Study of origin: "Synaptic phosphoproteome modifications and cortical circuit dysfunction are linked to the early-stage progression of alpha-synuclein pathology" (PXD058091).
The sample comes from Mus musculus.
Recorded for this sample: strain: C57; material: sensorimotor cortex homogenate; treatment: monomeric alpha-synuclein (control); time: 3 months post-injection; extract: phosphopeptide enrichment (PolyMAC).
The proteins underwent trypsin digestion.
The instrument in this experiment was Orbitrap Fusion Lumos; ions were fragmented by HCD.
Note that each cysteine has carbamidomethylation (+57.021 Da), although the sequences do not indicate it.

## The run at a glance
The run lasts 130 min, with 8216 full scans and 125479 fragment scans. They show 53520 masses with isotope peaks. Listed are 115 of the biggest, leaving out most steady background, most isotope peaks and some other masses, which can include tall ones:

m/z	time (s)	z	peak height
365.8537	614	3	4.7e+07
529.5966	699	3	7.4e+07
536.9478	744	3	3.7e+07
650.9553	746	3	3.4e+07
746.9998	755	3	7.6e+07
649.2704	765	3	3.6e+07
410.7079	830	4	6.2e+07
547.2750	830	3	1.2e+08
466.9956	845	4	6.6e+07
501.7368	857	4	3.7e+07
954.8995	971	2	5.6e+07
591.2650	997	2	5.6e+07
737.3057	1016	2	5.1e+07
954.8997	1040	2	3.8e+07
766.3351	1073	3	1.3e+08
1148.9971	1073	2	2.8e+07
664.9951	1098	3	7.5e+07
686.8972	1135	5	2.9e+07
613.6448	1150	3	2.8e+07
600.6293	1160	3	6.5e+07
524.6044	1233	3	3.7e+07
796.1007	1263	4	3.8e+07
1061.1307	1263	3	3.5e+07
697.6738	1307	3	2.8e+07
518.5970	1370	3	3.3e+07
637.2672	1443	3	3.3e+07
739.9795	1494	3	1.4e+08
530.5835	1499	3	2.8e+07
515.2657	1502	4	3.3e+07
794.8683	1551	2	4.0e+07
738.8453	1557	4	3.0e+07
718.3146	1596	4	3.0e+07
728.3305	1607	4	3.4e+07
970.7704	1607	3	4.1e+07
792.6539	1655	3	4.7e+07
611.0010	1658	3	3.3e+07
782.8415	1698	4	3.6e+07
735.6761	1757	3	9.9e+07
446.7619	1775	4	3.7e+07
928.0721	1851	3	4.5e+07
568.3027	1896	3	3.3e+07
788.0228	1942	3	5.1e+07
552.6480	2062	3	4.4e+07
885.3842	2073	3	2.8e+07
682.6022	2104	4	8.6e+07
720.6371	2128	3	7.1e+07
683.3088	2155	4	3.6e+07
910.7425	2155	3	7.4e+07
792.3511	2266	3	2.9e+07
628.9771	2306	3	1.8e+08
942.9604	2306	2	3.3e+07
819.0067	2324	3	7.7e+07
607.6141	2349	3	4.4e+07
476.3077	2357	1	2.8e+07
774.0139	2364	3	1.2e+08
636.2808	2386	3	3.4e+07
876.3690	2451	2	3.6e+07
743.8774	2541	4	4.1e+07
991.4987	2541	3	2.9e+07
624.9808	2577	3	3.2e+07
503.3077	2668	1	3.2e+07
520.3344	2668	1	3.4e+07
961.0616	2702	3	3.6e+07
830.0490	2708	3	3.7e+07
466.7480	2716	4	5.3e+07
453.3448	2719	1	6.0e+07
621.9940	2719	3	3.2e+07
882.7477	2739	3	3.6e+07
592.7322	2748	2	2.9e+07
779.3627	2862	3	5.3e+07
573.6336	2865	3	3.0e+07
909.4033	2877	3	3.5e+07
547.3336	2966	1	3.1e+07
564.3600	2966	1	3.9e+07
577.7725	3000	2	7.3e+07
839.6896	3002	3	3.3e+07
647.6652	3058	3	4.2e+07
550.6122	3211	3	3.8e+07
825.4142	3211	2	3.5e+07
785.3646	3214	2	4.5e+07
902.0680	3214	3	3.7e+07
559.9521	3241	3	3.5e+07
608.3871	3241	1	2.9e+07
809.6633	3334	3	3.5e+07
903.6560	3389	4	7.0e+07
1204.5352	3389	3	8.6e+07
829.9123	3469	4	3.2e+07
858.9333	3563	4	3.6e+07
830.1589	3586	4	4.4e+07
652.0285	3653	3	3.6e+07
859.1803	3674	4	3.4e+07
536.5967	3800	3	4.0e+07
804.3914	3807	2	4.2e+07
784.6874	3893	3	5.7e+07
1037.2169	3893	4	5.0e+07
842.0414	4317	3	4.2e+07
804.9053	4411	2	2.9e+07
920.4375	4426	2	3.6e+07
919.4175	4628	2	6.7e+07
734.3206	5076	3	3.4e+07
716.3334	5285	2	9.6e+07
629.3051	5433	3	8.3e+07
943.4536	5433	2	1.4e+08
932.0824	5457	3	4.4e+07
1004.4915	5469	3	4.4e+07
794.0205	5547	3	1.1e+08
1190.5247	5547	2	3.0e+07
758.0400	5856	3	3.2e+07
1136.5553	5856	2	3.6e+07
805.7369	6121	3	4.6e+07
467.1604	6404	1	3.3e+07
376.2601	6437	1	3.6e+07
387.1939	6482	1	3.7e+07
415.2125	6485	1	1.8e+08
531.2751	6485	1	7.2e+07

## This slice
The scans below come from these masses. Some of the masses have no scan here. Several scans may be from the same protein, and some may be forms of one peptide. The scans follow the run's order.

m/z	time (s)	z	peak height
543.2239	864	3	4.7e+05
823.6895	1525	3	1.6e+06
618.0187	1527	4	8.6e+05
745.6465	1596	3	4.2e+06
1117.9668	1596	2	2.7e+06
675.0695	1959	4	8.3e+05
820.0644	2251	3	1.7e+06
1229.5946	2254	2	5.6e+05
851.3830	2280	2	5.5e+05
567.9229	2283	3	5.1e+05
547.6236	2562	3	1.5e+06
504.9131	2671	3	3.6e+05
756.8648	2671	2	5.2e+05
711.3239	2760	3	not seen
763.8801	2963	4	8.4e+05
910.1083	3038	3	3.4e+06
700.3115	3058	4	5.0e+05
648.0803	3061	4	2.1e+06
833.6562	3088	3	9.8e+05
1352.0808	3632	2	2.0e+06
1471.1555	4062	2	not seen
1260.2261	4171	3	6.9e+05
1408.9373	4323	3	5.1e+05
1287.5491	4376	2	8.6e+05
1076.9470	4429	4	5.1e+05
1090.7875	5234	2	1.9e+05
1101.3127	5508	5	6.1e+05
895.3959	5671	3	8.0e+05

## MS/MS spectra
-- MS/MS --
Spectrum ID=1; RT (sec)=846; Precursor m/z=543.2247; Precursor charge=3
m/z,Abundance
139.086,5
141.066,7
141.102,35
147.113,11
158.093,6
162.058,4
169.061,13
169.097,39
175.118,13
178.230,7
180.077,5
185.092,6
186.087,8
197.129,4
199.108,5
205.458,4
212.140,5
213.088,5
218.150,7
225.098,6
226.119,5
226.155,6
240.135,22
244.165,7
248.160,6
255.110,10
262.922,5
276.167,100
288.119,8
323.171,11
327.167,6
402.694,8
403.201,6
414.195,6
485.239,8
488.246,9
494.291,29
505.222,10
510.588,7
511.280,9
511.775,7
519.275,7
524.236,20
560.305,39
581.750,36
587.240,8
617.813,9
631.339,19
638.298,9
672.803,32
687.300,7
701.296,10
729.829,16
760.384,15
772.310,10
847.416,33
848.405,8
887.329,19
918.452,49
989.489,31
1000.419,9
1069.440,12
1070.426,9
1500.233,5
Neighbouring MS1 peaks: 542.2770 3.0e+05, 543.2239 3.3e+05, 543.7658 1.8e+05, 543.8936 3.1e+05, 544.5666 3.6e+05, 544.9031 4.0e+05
Best candidate: ANS[Phospho]LDNERCPDTR (99%)
From: Phosphofurin acidic cluster sorting protein 2 (Pacs2, Q3V3Q7)
Peaks accounted for:
mz,ion
276.17,y2
581.75,y9++
672.80,y11-H3PO4++
524.24,y8++
729.83,y12-H3PO4++
169.06,b2-NH3
175.12,y1
255.11,b3-H3PO4
638.30,y10++
488.25,y4
186.09,b2
402.69,y6++
158.09,a2
414.20,internal RCP

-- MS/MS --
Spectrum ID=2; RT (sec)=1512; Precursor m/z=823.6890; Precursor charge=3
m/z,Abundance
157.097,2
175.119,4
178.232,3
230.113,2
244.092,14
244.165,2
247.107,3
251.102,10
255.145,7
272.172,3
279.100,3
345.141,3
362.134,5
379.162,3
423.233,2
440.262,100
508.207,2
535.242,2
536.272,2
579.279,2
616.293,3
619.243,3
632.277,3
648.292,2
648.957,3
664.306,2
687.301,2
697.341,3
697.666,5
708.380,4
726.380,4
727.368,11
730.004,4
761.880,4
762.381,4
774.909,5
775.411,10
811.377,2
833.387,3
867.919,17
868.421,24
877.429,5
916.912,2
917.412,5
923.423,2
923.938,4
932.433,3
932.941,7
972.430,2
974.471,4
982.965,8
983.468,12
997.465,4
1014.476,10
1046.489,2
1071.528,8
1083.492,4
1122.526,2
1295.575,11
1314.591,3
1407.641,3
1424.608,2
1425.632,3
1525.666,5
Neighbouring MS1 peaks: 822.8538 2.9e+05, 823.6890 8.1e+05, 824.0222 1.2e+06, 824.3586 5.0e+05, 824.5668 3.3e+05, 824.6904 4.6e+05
Best candidate: GADYTEPDS[Phospho]PREPPGGAHDPAPR (99%)
From: Voltage-dependent P/Q-type calcium channel subunit alpha-1A (Cacna1a, P97445)
Peaks accounted for:
mz,ion
440.26,y4
868.42,y17-H3PO4++ M+1
867.92,y17-H3PO4++
244.09,b3
983.47,y19-H3PO4++ M+1
727.37,y14++
251.10,internal DY-CO
1071.53,y11
982.97,y19-H3PO4++
255.15,y2-NH3
877.43,y9
917.41,y17++ M+1
762.38,y15-H3PO4++ M+1
175.12,y1
761.88,y15-H3PO4++
974.47,y10
272.17,y2
279.10,internal DY
619.24,b6-H2O
932.43,y18-H3PO4++
508.21,b5
916.91,y17++
536.27,y11++
423.23,y4-NH3
972.43,y18-H2O++

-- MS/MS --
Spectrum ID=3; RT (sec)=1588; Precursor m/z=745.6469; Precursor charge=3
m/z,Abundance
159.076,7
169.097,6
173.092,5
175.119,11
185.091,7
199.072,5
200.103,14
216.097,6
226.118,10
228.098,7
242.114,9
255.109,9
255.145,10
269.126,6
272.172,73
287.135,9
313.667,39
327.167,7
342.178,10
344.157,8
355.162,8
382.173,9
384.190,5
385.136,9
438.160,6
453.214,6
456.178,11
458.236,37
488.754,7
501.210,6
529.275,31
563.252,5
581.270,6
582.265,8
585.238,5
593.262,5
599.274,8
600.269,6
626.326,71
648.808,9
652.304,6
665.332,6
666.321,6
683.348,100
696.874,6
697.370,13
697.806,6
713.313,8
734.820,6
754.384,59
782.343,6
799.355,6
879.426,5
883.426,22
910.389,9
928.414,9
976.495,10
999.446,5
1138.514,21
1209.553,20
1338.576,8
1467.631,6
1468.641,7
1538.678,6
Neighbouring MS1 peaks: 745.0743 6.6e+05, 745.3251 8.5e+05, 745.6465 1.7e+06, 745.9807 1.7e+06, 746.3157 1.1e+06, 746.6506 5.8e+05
Best candidate: GAASGPSAAEEAGS[Phospho]EEAGPAGEPR (99%)
From: Potassium/sodium hyperpolarization-activated cyclic nucleotide-gated channel 2 (Hcn2, O88703)
Peaks accounted for:
mz,ion
683.35,y7
272.17,y2
626.33,y6
754.38,y8
313.67,y6++
458.24,y4
529.28,y5
883.43,y9
1138.51,y12-H3PO4
1209.55,y13-H3PO4
200.10,b3
175.12,y1
255.15,y2-NH3
226.12,internal AGP
342.18,y7++
242.11,internal SGP
910.39,b11-H2O
287.14,b4
355.16,internal EAGP
599.27,b8
344.16,b5
327.17,internal PSAA
185.09,internal PS
159.08,internal AS
1468.64,y15-H3PO4 M+1
1467.63,y15-H3PO4
269.13,b4-H2O
1538.68,y16-H3PO4
581.27,b8-H2O
799.36,b10
652.30,b9-H2O
216.10,internal ASG
665.33,y7-H2O
169.10,internal PA
666.32,y7-NH3
999.45,b12
384.19,y3-NH3

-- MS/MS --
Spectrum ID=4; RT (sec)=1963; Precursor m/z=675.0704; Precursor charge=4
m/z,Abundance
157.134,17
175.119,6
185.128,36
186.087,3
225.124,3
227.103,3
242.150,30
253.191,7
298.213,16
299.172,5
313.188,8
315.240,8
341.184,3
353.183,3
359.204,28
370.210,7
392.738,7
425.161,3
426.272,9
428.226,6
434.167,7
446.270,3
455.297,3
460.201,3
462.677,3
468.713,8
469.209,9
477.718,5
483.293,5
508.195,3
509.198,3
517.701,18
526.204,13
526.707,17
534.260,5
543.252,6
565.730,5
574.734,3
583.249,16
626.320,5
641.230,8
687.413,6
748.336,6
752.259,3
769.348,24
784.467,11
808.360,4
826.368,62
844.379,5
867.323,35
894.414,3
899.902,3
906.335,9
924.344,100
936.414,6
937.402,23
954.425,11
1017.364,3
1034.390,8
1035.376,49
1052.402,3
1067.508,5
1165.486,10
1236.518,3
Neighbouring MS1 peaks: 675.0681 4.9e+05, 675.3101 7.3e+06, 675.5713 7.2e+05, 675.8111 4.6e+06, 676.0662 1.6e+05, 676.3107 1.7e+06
Best candidate: [Gln->pyro-Glu]-QPQRDAS[Phospho]PGRGSHSQSSSPGALTLGR (30%); [Gln->pyro-Glu]-QPQRDASPGRGSHSQSSS[Phospho]PGALTLGR (15%)
The site of the modification is ambiguous.
From: Synapsin-1 (Syn1, O88935), if the peptide is right
Peaks accounted for, taking the likeliest candidate:
mz,ion
784.47,y8
392.74,y8++
687.41,y7
748.34,b7-H3PO4
175.12,y1
446.27,y4

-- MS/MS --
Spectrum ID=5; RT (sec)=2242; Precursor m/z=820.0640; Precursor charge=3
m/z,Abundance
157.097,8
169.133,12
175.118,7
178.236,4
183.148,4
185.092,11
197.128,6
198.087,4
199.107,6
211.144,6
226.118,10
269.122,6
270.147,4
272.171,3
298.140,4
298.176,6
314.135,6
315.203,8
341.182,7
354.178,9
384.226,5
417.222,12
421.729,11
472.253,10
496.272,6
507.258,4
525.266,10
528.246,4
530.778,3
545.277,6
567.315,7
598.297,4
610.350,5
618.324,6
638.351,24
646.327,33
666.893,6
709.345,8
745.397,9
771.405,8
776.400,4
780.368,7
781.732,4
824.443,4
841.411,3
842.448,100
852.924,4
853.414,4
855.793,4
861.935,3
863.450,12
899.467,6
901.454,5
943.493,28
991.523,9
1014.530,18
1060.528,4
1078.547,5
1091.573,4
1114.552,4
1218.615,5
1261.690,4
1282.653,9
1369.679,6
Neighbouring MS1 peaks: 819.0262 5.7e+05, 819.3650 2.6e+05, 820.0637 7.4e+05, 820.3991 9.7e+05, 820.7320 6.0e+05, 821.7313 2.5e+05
Best candidate: LPSPTAAPQQSAS[Phospho]QATPVTQGQGR (80%); LPSPTAAPQQS[Phospho]ASQATPVTQGQGR (15%)
The site of the modification is ambiguous.
From: Synapsin-1 (Syn1, O88935)
Peaks accounted for, taking the likeliest candidate:
mz,ion
842.45,y8
646.33,y6
943.49,y9
638.35,b7
1014.53,y10
169.13,internal PV-CO
863.45,b9
417.22,y4
421.73,y8++
185.09,internal PS
525.27,internal PSPTAA
472.25,y9++
226.12,internal PQ
354.18,internal PQQ
745.40,y7
1282.65,y13-H3PO4
991.52,b10
157.10,internal PS-CO
567.32,b6
341.18,internal PTAA
175.12,y1
545.28,y5
211.14,b2
197.13,internal PV
1369.68,y14-H3PO4
199.11,internal PT
496.27,b5
298.18,b3
1078.55,b11
1218.62,b13-H3PO4
1060.53,b11-H2O
183.15,a2
824.44,y8-H2O
270.15,internal PTA
528.25,y5-NH3
861.94,y17-H3PO4++

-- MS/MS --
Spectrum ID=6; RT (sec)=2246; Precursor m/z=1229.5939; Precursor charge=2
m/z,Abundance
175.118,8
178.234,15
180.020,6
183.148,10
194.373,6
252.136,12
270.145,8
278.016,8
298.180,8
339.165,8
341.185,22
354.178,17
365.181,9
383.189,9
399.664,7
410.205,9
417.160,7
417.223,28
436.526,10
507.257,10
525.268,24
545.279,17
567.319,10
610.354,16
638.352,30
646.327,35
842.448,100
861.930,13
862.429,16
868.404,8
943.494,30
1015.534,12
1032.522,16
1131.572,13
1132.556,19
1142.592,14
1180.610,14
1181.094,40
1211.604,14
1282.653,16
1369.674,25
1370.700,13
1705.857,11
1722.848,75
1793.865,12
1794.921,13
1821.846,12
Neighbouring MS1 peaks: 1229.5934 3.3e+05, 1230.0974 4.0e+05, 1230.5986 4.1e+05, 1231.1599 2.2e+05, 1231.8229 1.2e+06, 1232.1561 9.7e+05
Best candidate: LPSPTAAPQQSAS[Phospho]QATPVTQGQGR (98%)
From: Synapsin-1 (Syn1, O88935)
Peaks accounted for:
mz,ion
842.45,y8
1722.85,y17-H3PO4
646.33,y6
638.35,b7
943.49,y9
417.22,y4
1369.67,y14-H3PO4
525.27,internal PSPTAA
341.19,internal PTAA
1132.56,b12-NH3
354.18,internal PQQ
545.28,y5
610.35,a7
1282.65,y13-H3PO4
862.43,y17-H3PO4++ M+1
1142.59,y11
1180.61,prec-H3PO4++
1211.60,y12-H3PO4
861.93,y17-H3PO4++
1131.57,b12-H2O
252.14,internal PTA-H2O
567.32,b6
183.15,a2
175.12,y1
270.15,internal PTA
298.18,b3

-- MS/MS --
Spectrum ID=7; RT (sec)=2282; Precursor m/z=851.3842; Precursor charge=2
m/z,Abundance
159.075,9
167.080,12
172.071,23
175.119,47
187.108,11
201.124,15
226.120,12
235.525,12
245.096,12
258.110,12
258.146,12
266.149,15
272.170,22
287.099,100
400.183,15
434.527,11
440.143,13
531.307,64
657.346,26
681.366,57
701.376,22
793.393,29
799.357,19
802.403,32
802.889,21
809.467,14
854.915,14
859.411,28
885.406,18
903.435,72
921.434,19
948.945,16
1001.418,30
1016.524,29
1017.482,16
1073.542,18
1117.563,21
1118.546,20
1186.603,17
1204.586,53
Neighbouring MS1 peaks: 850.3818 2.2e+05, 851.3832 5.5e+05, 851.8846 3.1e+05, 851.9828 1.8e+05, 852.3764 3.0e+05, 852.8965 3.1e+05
Best candidate: GNDLSTISDTS[Phospho]PMKR (90%); GNDLSTISDT[Phospho]SPMKR (5%)
The site of the modification is ambiguous.
From: Voltage-dependent P/Q-type calcium channel subunit alpha-1A (Cacna1a, P97445)
Peaks accounted for, taking the likeliest candidate:
mz,ion
287.10,b3
903.44,y8-H3PO4
531.31,y4
175.12,y1
1001.42,y8
1016.52,y9-H3PO4
172.07,b2
701.38,y6-H3PO4
1117.56,y10-H3PO4
799.36,y6
400.18,b4
201.12,internal LS

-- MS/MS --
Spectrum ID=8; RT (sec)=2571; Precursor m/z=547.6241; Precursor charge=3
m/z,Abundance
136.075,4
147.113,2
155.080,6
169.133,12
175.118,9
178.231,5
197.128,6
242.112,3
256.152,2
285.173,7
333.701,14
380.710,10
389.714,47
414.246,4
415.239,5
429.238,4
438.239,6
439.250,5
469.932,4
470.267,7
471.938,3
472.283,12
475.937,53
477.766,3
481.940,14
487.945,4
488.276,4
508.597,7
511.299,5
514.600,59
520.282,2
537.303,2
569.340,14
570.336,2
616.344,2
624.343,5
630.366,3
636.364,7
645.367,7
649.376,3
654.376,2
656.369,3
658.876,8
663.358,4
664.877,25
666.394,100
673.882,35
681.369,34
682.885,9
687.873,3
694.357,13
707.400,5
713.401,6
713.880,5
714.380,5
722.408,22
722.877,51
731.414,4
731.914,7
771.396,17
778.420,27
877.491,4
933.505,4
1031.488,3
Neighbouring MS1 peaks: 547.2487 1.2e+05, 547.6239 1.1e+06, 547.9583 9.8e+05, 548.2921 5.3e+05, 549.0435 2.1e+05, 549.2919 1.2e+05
Best candidate: VPGSLRPST[Phospho]PPPLSR (55%); VPGSLRPS[Phospho]TPPPLSR (40%)
The site of the modification is ambiguous.
From: Isoform 3 of Triple functional domain protein (Trio, Q0KL02-3) (or a close relative)
Peaks accounted for, taking the likeliest candidate:
mz,ion
666.39,y6
514.60,y14+++
722.88,y13++
673.88,y13-H3PO4++
722.41,y14-H3PO4++
771.40,y14++
569.34,y5
333.70,y6++
694.36,y12++
472.28,y4
169.13,a2
175.12,y1
645.37,y12-H3PO4++
285.17,y5++
197.13,b2
155.08,internal PG
439.25,b9-H3PO4++
511.30,internal PGSLR
414.25,internal GSLR
933.51,y9-H3PO4
877.49,b9-H3PO4
242.11,internal PGS
1031.49,y9
649.38,y6-NH3

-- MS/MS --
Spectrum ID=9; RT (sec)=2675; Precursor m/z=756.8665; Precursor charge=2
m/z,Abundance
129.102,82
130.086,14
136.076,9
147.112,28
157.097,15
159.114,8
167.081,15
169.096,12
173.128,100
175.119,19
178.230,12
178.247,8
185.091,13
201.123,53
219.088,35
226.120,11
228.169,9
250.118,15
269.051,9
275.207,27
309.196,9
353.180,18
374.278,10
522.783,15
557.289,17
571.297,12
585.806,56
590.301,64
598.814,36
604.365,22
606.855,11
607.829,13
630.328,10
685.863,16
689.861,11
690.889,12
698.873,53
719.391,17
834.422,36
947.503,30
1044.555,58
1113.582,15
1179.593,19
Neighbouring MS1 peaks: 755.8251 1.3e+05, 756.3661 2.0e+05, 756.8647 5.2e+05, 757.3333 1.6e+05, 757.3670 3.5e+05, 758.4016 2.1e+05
Best candidate: SLTS[Phospho]PLDDTEVKK (99%)
From: Vesicle-associated membrane protein-associated protein B (Vapb, Q9QY76)
Peaks accounted for:
mz,ion
173.13,a2
129.10,y1-H2O
1044.56,y9
201.12,b2
834.42,y7
947.50,y8
147.11,y1
275.21,y2
604.37,y5
557.29,y10-H3PO4++
719.39,y6
1113.58,y10-H3PO4
522.78,y9++
130.09,y1-NH3
374.28,y3
228.17,internal VK
269.05,internal TS[Phospho]

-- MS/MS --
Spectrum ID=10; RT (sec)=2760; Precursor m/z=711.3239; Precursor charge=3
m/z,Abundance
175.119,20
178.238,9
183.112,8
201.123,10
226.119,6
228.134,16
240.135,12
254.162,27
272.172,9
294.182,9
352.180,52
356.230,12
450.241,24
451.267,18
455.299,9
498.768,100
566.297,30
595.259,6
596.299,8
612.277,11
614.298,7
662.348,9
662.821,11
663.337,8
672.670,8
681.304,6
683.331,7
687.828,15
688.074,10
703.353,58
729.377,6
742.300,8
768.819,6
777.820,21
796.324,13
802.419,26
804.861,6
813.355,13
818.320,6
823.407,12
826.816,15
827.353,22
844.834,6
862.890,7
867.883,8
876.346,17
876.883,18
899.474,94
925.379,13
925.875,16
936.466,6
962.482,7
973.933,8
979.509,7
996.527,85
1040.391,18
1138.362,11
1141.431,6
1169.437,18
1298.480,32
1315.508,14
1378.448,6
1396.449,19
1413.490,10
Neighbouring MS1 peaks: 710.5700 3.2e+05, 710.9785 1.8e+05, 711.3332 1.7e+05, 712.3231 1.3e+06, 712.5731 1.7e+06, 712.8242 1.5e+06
Best candidate: unidentified

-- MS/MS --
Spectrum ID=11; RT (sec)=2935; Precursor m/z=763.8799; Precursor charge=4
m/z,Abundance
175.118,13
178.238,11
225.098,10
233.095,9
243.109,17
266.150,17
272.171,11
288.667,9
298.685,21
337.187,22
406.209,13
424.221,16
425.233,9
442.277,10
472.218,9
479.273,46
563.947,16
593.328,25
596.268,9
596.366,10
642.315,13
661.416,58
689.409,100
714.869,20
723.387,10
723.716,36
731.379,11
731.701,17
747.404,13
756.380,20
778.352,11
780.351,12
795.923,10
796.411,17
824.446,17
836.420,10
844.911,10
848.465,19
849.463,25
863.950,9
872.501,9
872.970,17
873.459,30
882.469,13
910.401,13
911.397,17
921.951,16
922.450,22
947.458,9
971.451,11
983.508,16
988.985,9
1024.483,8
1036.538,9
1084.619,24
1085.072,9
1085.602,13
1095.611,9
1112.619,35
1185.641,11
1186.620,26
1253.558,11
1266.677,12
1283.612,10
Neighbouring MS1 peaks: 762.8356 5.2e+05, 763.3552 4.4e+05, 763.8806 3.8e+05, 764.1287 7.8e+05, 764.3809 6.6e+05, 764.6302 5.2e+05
Best candidate: RAPPGPLPPAASPGPPAAS[Phospho]PPAAPSS[Phospho]PRAPR (80%); RAPPGPLPPAASPGPPAAS[Phospho]PPAAPS[Phospho]SPRAPR (10%)
The site of the modification is ambiguous.
From: Potassium/sodium hyperpolarization-activated cyclic nucleotide-gated channel 2 (Hcn2, O88703)
Peaks accounted for, taking the likeliest candidate:
mz,ion
689.41,b7
661.42,a7
479.27,b5
1112.62,b12
593.33,y12-H3PO4++
849.46,y8-H3PO4
1084.62,a12
922.45,y19-H3PO4++ M+1
337.19,internal PPAA
298.69,y5++
266.15,internal APP
424.22,internal PPAAS
921.95,y19-H3PO4++
175.12,y1
642.32,y12++
1266.68,b14
1185.64,y12-H3PO4
272.17,y2
1283.61,y12
844.91,y17-H3PO4++
596.37,y5
288.67,b6++
596.27,y17+++
947.46,y8
425.23,y8-H3PO4++
1095.61,b12-NH3

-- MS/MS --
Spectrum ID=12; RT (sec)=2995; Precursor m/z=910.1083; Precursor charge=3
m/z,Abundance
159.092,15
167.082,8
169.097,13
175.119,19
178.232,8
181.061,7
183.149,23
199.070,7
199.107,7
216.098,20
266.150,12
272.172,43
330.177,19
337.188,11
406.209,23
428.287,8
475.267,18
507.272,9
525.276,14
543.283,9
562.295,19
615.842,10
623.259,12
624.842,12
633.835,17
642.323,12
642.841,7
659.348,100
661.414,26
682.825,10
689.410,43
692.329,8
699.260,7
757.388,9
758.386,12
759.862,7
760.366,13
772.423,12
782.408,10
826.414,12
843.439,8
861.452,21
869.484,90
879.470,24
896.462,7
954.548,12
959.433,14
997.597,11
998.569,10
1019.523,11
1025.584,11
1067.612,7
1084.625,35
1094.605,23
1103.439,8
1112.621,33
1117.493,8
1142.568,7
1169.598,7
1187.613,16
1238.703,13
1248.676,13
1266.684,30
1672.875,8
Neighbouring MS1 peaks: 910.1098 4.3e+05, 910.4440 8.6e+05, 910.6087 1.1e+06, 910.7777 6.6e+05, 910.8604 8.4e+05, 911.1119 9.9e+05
Best candidate: RAPPGPLPPAAS[Phospho]PGPPAASPPAAPSS[Phospho]PR (65%); RAPPGPLPPAAS[Phospho]PGPPAAS[Phospho]PPAAPSSPR (20%)
The site of the modification is ambiguous.
From: Potassium/sodium hyperpolarization-activated cyclic nucleotide-gated channel 2 (Hcn2, O88703)
Peaks accounted for, taking the likeliest candidate:
mz,ion
272.17,y2
689.41,b7
661.41,a7
1094.61,b12-H3PO4
861.45,y9-H3PO4
175.12,y1
1187.61,y13-H3PO4
959.43,y9
525.28,y5-H3PO4
1248.68,b14-H3PO4
623.26,y5
266.15,internal APP
624.84,b14-H3PO4++
954.55,b10
997.60,a11
1025.58,b11
337.19,internal PPAA
1019.52,y11-H3PO4
682.83,y14-H2O++
1117.49,y11
759.86,y16-H2O++
642.84,y14-H3PO4++

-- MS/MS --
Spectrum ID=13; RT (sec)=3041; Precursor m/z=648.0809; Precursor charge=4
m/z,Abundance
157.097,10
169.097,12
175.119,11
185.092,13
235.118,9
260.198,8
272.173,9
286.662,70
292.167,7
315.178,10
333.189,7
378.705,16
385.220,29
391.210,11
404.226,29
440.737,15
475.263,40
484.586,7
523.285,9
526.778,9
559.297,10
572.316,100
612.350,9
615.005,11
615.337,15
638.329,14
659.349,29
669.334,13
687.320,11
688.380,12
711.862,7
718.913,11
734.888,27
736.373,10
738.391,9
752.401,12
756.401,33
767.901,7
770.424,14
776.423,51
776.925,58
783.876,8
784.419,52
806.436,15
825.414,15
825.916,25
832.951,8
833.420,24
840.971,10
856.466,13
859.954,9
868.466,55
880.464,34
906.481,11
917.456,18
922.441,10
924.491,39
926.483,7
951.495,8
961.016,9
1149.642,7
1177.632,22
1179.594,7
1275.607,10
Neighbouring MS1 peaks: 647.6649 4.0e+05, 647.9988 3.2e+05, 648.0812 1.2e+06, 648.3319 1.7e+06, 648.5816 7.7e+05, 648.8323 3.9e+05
Best candidate: ASRPLSAS[Phospho]QPSLPHGVPAPSPAASAR (85%); ASRPLS[Phospho]ASQPSLPHGVPAPSPAASAR (10%)
The site of the modification is ambiguous.
From: Potassium/sodium hyperpolarization-activated cyclic nucleotide-gated channel 2 (Hcn2, O88703)
Peaks accounted for, taking the likeliest candidate:
mz,ion
572.32,y6
286.66,y6++
868.47,b18-H3PO4++
784.42,b16-H3PO4++
475.26,y5
924.49,y10
880.46,b9-H3PO4
756.40,y8
404.23,y4
659.35,y7
734.89,b15-H3PO4++
1177.63,b12-H3PO4
917.46,b18++
378.71,y8++
806.44,y17++
440.74,b9-H3PO4++
185.09,internal PS
752.40,b8-H3PO4
169.10,internal PA
175.12,y1
906.48,y10-H2O
391.21,internal PHGV
315.18,b3
559.30,internal PHGVPA
157.10,internal GV
1275.61,b12
235.12,internal PH
738.39,y8-H2O
612.35,b6
832.95,b17-H3PO4++
783.88,b15++
333.19,y3

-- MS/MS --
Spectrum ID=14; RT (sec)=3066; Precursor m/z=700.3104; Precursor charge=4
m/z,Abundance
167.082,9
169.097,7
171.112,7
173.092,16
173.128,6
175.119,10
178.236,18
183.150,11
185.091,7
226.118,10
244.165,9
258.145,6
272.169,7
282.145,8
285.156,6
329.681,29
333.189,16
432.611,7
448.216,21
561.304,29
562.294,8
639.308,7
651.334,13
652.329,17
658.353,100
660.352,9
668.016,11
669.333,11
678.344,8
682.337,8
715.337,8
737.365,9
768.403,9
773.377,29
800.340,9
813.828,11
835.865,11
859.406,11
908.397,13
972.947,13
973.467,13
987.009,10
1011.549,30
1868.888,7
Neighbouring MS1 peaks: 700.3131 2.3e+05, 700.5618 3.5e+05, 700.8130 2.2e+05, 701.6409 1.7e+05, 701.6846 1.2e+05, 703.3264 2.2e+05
Best candidate: TAAPS[Phospho]PDRRDSAS[Phospho]PGAASGLDPLDSAR (60%); TAAPSPDRRDS[Phospho]AS[Phospho]PGAASGLDPLDSAR (15%); TAAPS[Phospho]PDRRDS[Phospho]ASPGAASGLDPLDSAR (10%)
The site of the modification is ambiguous.
From: Potassium/sodium hyperpolarization-activated cyclic nucleotide-gated channel 2 (Hcn2, O88703)
Peaks accounted for, taking the likeliest candidate:
mz,ion
658.35,y6
329.68,y6++
773.38,y7
561.30,y5
448.22,y4
333.19,y3
173.09,b2
813.83,b15++
835.87,b17-H3PO4++
175.12,y1
226.12,b3-H2O
800.34,b16-H3PO4++
169.10,internal AP
171.11,internal GL
258.15,internal SGL

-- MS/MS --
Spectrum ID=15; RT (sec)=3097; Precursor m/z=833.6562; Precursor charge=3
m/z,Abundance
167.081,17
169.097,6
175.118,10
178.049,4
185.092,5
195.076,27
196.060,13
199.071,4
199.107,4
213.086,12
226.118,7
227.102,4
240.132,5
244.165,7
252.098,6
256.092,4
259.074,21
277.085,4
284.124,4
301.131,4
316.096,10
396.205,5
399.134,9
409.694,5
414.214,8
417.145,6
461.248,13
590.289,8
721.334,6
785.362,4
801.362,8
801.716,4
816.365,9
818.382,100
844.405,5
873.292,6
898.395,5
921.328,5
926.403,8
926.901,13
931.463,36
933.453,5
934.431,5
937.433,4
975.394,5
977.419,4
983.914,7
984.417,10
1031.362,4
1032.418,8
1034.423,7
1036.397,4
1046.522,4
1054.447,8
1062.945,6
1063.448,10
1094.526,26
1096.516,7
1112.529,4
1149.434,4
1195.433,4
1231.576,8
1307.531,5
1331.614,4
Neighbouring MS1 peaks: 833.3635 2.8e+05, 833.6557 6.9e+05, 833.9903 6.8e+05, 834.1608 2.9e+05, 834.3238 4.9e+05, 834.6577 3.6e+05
Best candidate: EM[Oxidation]GTDGYS[Phospho]DSEHYLPMEGQTR (70%); EM[Oxidation]GTDGYSDS[Phospho]EHYLPMEGQTR (30%)
The site of the modification is ambiguous.
From: Voltage-dependent P/Q-type calcium channel subunit alpha-1A (Cacna1a, P97445)
Peaks accounted for, taking the likeliest candidate:
mz,ion
818.38,y7
931.46,y8
1094.53,y9
259.07,b2-H2O
461.25,y4
926.90,y16-H3PO4++ M+1
213.09,b2-CH4SO
1063.45,y19-H3PO4++ M+1
316.10,b3-H2O
175.12,y1
984.42,y17-H3PO4++ M+1
816.37,y14-H3PO4++
1231.58,y10
414.21,internal HYL
801.36,y7-NH3
590.29,y5
926.40,y16-H3PO4++
983.91,y17-H3PO4++
1034.42,y18-H3PO4++
1062.95,y19-H3PO4++
417.15,b4-H2O
721.33,y6
409.69,y7++
975.39,y16++
301.13,internal HY
277.09,b2

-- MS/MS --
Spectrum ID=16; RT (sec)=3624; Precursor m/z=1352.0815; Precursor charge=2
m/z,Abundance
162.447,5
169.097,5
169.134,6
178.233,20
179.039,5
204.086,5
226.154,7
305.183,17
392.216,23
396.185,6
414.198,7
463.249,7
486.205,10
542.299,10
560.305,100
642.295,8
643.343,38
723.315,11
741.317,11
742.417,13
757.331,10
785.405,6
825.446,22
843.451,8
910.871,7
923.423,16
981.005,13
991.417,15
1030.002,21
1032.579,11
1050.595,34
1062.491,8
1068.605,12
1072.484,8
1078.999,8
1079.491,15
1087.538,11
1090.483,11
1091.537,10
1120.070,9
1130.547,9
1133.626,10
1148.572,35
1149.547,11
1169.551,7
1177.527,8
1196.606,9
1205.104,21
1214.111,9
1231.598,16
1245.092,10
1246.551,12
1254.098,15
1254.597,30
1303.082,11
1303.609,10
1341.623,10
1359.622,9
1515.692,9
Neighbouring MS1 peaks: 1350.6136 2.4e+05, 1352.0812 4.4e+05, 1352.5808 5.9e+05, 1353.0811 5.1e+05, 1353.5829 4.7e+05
Best candidate: not identified

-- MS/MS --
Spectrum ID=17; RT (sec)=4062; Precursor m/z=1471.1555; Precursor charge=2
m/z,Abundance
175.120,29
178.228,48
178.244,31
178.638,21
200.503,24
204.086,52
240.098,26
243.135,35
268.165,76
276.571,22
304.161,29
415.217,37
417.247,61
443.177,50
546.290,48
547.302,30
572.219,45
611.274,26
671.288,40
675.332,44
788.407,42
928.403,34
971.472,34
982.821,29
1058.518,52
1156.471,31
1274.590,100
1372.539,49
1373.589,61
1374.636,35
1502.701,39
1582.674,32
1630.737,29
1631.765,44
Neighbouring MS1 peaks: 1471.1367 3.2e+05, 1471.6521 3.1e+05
Best candidate: ATLEQPETDEVEQVSESNS[Phospho]IEELER (75%); ATLEQPETDEVEQVSES[Phospho]NSIEELER (10%)
The site of the modification is ambiguous.
From: STE20-like serine/threonine-protein kinase (Slk, O54988)
Peaks accounted for, taking the likeliest candidate:
mz,ion
1274.59,y11-H3PO4
268.17,b3-H2O
417.25,y3
1058.52,y9-H3PO4
443.18,internal PETD
1372.54,y11
546.29,y4
572.22,internal PETDE
675.33,y5
788.41,y6
671.29,internal PETDEV
415.22,b4
243.14,internal LE
971.47,y8-H3PO4
1582.67,y13-NH3
1156.47,y9
1630.74,y14-H3PO4
175.12,y1
304.16,y2

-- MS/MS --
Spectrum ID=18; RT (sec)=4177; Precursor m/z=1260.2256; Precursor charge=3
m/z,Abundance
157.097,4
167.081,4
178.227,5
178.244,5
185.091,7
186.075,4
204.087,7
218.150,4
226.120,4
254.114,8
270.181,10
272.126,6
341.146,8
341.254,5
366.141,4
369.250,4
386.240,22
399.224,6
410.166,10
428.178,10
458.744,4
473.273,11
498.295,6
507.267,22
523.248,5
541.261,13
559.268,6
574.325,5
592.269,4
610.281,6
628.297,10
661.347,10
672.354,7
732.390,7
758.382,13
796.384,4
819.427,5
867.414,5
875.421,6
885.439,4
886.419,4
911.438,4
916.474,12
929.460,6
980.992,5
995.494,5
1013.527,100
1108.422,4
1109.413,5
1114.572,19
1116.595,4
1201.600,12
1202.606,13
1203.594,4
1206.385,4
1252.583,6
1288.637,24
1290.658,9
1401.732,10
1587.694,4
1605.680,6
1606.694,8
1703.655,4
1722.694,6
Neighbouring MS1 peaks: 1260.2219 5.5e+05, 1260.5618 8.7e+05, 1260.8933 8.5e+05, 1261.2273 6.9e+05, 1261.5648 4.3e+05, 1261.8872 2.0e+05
Best candidate: no confident match

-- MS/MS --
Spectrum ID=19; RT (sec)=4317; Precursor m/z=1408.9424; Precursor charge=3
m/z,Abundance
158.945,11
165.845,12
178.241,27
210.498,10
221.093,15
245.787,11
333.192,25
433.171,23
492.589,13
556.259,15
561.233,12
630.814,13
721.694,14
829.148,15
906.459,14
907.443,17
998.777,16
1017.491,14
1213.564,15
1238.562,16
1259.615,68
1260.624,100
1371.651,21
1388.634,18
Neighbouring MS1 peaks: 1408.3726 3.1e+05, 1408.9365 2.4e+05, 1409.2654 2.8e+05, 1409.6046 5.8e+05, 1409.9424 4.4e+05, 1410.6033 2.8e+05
Best candidate: YGTELNQGDMKPPSYDS[Phospho]DEGNETEVQPQQNSQLMWK selected as M+1 (15%); YGTELNQGDMKPPS[Phospho]YDSDEGNETEVQPQQNSQLMWK selected as M+1 (15%); YGTELNQGDMKPPSY[Phospho]DSDEGNETEVQPQQNSQLMWK selected as M+1 (10%); YGTELNQGDMKPPSYDSDEGNET[Phospho]EVQPQQNSQLMWK selected as M+1 (10%)
The site of the modification is ambiguous.
From: Striatin (Strn, O55106), if the peptide is right
Peaks accounted for, taking the likeliest candidate:
mz,ion
1260.62,y10 M+1
1259.62,y10
333.19,y2
433.17,b4-H2O
221.09,b2
906.46,y7
1017.49,y8-NH3

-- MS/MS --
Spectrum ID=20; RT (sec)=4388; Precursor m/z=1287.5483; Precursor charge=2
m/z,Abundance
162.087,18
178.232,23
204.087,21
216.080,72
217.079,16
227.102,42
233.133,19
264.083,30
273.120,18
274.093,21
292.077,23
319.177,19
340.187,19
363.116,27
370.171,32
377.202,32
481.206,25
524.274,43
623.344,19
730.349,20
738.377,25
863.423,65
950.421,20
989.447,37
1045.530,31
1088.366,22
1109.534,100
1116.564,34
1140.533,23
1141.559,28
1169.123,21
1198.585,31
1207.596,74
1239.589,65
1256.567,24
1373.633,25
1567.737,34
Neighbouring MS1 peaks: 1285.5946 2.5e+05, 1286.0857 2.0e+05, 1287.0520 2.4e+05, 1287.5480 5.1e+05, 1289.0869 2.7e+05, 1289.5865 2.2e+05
Best candidate: EPSGQPEDSPEAETS[Phospho]TLDVFTEK selected as M+1 (25%); EPSGQPEDSPEAETST[Phospho]LDVFTEK selected as M+1 (15%); EPSGQPEDSPEAET[Phospho]STLDVFTEK selected as M+1 (10%)
The site of the modification is ambiguous.
From: Phosphofurin acidic cluster sorting protein 2 (Pacs2, Q3V3Q7), if the peptide is right
Peaks accounted for, taking the likeliest candidate:
mz,ion
524.27,y4
227.10,b2
377.20,y3
481.21,b5-H2O
738.38,y6
623.34,y5

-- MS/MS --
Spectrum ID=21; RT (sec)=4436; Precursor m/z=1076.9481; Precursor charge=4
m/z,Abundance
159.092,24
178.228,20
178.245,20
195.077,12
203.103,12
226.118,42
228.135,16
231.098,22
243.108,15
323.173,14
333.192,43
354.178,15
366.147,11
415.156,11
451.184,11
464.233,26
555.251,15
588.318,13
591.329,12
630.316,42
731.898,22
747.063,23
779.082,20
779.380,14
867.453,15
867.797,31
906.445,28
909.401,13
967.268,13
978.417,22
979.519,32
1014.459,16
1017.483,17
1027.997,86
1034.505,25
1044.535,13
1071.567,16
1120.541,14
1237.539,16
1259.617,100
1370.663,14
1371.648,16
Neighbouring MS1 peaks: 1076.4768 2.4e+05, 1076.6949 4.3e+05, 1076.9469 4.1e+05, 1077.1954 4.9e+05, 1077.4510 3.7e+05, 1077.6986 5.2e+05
Best candidate: YGTELNQGDMKPPS[Phospho]YDS[Phospho]DEGNETEVQPQQNSQLMWK selected as M+1 (15%); YGTELNQGDMKPPS[Phospho]YDSDEGNET[Phospho]EVQPQQNSQLMWK selected as M+1 (10%); YGTELNQGDMKPPSYDS[Phospho]DEGNET[Phospho]EVQPQQNSQLMWK selected as M+1 (10%); YGTELNQGDMKPPS[Phospho]Y[Phospho]DSDEGNETEVQPQQNSQLMWK selected as M+1 (10%)
The site of the modification is ambiguous.
From: Striatin (Strn, O55106), if the peptide is right
Peaks accounted for, taking the likeliest candidate:
mz,ion
1259.62,y10
333.19,y2
630.32,y10++
906.45,y7
464.23,y3
1034.51,y8
159.09,immonium W
978.42,b9
1017.48,y8-NH3
1237.54,b11
354.18,internal QPQ
555.25,internal PQQNS
1370.66,y11-NH3
415.16,internal NQGD
451.18,b4

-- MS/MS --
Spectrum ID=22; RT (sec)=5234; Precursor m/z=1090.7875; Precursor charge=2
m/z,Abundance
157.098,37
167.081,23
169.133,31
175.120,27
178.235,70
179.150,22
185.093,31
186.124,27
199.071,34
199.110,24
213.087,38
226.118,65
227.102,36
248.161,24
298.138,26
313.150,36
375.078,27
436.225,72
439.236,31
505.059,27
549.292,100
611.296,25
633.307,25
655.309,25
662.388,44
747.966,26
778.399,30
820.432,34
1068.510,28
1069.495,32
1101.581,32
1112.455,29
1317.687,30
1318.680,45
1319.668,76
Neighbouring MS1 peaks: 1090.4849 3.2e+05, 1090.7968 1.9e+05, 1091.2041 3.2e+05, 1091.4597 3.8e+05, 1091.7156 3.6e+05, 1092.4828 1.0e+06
Best candidate: no peptide assigned

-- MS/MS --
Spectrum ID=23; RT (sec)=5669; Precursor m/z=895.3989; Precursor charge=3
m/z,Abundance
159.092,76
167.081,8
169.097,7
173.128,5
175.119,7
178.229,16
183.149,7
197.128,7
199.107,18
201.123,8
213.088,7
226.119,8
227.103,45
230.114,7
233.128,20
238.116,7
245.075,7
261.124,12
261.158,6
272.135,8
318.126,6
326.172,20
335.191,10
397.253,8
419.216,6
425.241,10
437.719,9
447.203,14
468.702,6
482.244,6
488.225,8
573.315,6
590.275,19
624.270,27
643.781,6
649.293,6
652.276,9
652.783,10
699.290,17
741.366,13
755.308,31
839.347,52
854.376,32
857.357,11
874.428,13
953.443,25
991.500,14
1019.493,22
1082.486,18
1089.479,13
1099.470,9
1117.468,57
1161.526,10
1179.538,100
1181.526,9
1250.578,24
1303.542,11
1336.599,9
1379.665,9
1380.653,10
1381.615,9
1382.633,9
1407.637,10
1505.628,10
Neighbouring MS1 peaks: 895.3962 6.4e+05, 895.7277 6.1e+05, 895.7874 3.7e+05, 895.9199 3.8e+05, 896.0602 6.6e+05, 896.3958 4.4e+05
Best candidate: RDS[Phospho]FIGTPYWMAPEVVMCETSK (90%)
From: STE20-like serine/threonine-protein kinase (Slk, O54988)
Peaks accounted for:
mz,ion
1179.54,y10
159.09,y3-H2O++
1117.47,b9
839.35,b7-H2O
227.10,internal PE
854.38,y7
755.31,y6
624.27,y5
953.44,y8
1250.58,y11
1019.49,b9-H3PO4
233.13,internal PY-CO
326.17,internal PEV
590.28,y10++
199.11,internal TP
1082.49,y9
699.29,b5
447.20,y4-NH3
1089.48,a9
261.12,internal PY
1303.54,b10
857.36,b7
425.24,internal PEVV
1407.64,b12-H3PO4
335.19,y3
1161.53,y10-H2O
652.78,b10++ M+1
1505.63,b12
652.28,b10++
1099.47,b9-H2O
1381.62,y12
1336.60,b11-H3PO4
488.23,b4-H3PO4
272.14,b2
169.10,internal AP
318.13,internal WM
261.16,internal FI
468.70,b8-H2O++

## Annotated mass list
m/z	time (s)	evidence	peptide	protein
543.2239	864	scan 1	ANS[Phospho]LDNERCPDTR	Pacs2
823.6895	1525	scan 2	GADYTEPDS[Phospho]PREPPGGAHDPAPR	Cacna1a
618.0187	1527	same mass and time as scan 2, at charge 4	GADYTEPDS[Phospho]PREPPGGAHDPAPR	Cacna1a
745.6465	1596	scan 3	GAASGPSAAEEAGS[Phospho]EEAGPAGEPR	Hcn2
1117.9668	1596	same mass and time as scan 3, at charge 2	GAASGPSAAEEAGS[Phospho]EEAGPAGEPR	Hcn2
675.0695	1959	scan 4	[Gln->pyro-Glu]-QPQRDAS[Phospho]PGRGSHSQSSSPGALTLGR (only a guess)	Syn1, if the peptide is right
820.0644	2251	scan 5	LPSPTAAPQQSAS[Phospho]QATPVTQGQGR (site uncertain)	Syn1
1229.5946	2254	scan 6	LPSPTAAPQQSAS[Phospho]QATPVTQGQGR	Syn1
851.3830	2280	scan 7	GNDLSTISDTS[Phospho]PMKR (site uncertain)	Cacna1a
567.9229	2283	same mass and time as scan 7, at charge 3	GNDLSTISDTS[Phospho]PMKR (site uncertain)	Cacna1a
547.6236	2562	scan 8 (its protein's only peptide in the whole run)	VPGSLRPST[Phospho]PPPLSR (site uncertain)	Trio (or a close relative) (rests on one peptide)
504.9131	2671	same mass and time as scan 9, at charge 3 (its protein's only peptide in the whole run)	SLTS[Phospho]PLDDTEVKK	Vapb (rests on one peptide)
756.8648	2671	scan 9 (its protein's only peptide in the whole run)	SLTS[Phospho]PLDDTEVKK	Vapb (rests on one peptide)
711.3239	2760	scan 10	unknown	-
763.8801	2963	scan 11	RAPPGPLPPAASPGPPAAS[Phospho]PPAAPSS[Phospho]PRAPR (site uncertain)	Hcn2
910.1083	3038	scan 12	RAPPGPLPPAAS[Phospho]PGPPAASPPAAPSS[Phospho]PR (site uncertain)	Hcn2
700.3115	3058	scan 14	TAAPS[Phospho]PDRRDSAS[Phospho]PGAASGLDPLDSAR (site uncertain)	Hcn2
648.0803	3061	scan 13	ASRPLSAS[Phospho]QPSLPHGVPAPSPAASAR (site uncertain)	Hcn2
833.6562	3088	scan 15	EM[Oxidation]GTDGYS[Phospho]DSEHYLPMEGQTR (site uncertain)	Cacna1a
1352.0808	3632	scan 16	unknown	-
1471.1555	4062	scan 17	ATLEQPETDEVEQVSESNS[Phospho]IEELER (site uncertain)	Slk
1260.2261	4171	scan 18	unknown	-
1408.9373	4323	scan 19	YGTELNQGDMKPPSYDS[Phospho]DEGNETEVQPQQNSQLMWK selected as M+1 (only a guess)	Strn, if the peptide is right
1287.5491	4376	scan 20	EPSGQPEDSPEAETS[Phospho]TLDVFTEK selected as M+1 (only a guess)	Pacs2, if the peptide is right
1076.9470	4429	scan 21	YGTELNQGDMKPPS[Phospho]YDS[Phospho]DEGNETEVQPQQNSQLMWK selected as M+1 (only a guess)	Strn, if the peptide is right
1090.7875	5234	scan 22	unknown	-
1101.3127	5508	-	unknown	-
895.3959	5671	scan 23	RDS[Phospho]FIGTPYWMAPEVVMCETSK	Slk

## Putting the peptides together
- Scans 2, 7 and 15: 3 peptides of Voltage-dependent P/Q-type calcium channel subunit alpha-1A (Cacna1a, P97445). These scans cover residues 2021-2041, 2061-2075 and 2295-2317 of its 2368 residues.
- Scans 3, 11, 12, 13 and 14: 5 peptides of Potassium/sodium hyperpolarization-activated cyclic nucleotide-gated channel 2 (Hcn2, O88703). These scans cover residues 106-129, 732-762, 788-813 and 830-856 of its 863 residues.
- Scans 17 and 23: 2 peptides of STE20-like serine/threonine-protein kinase (Slk, O54988). These scans cover residues 187-208 and 629-653 of its 1233 residues.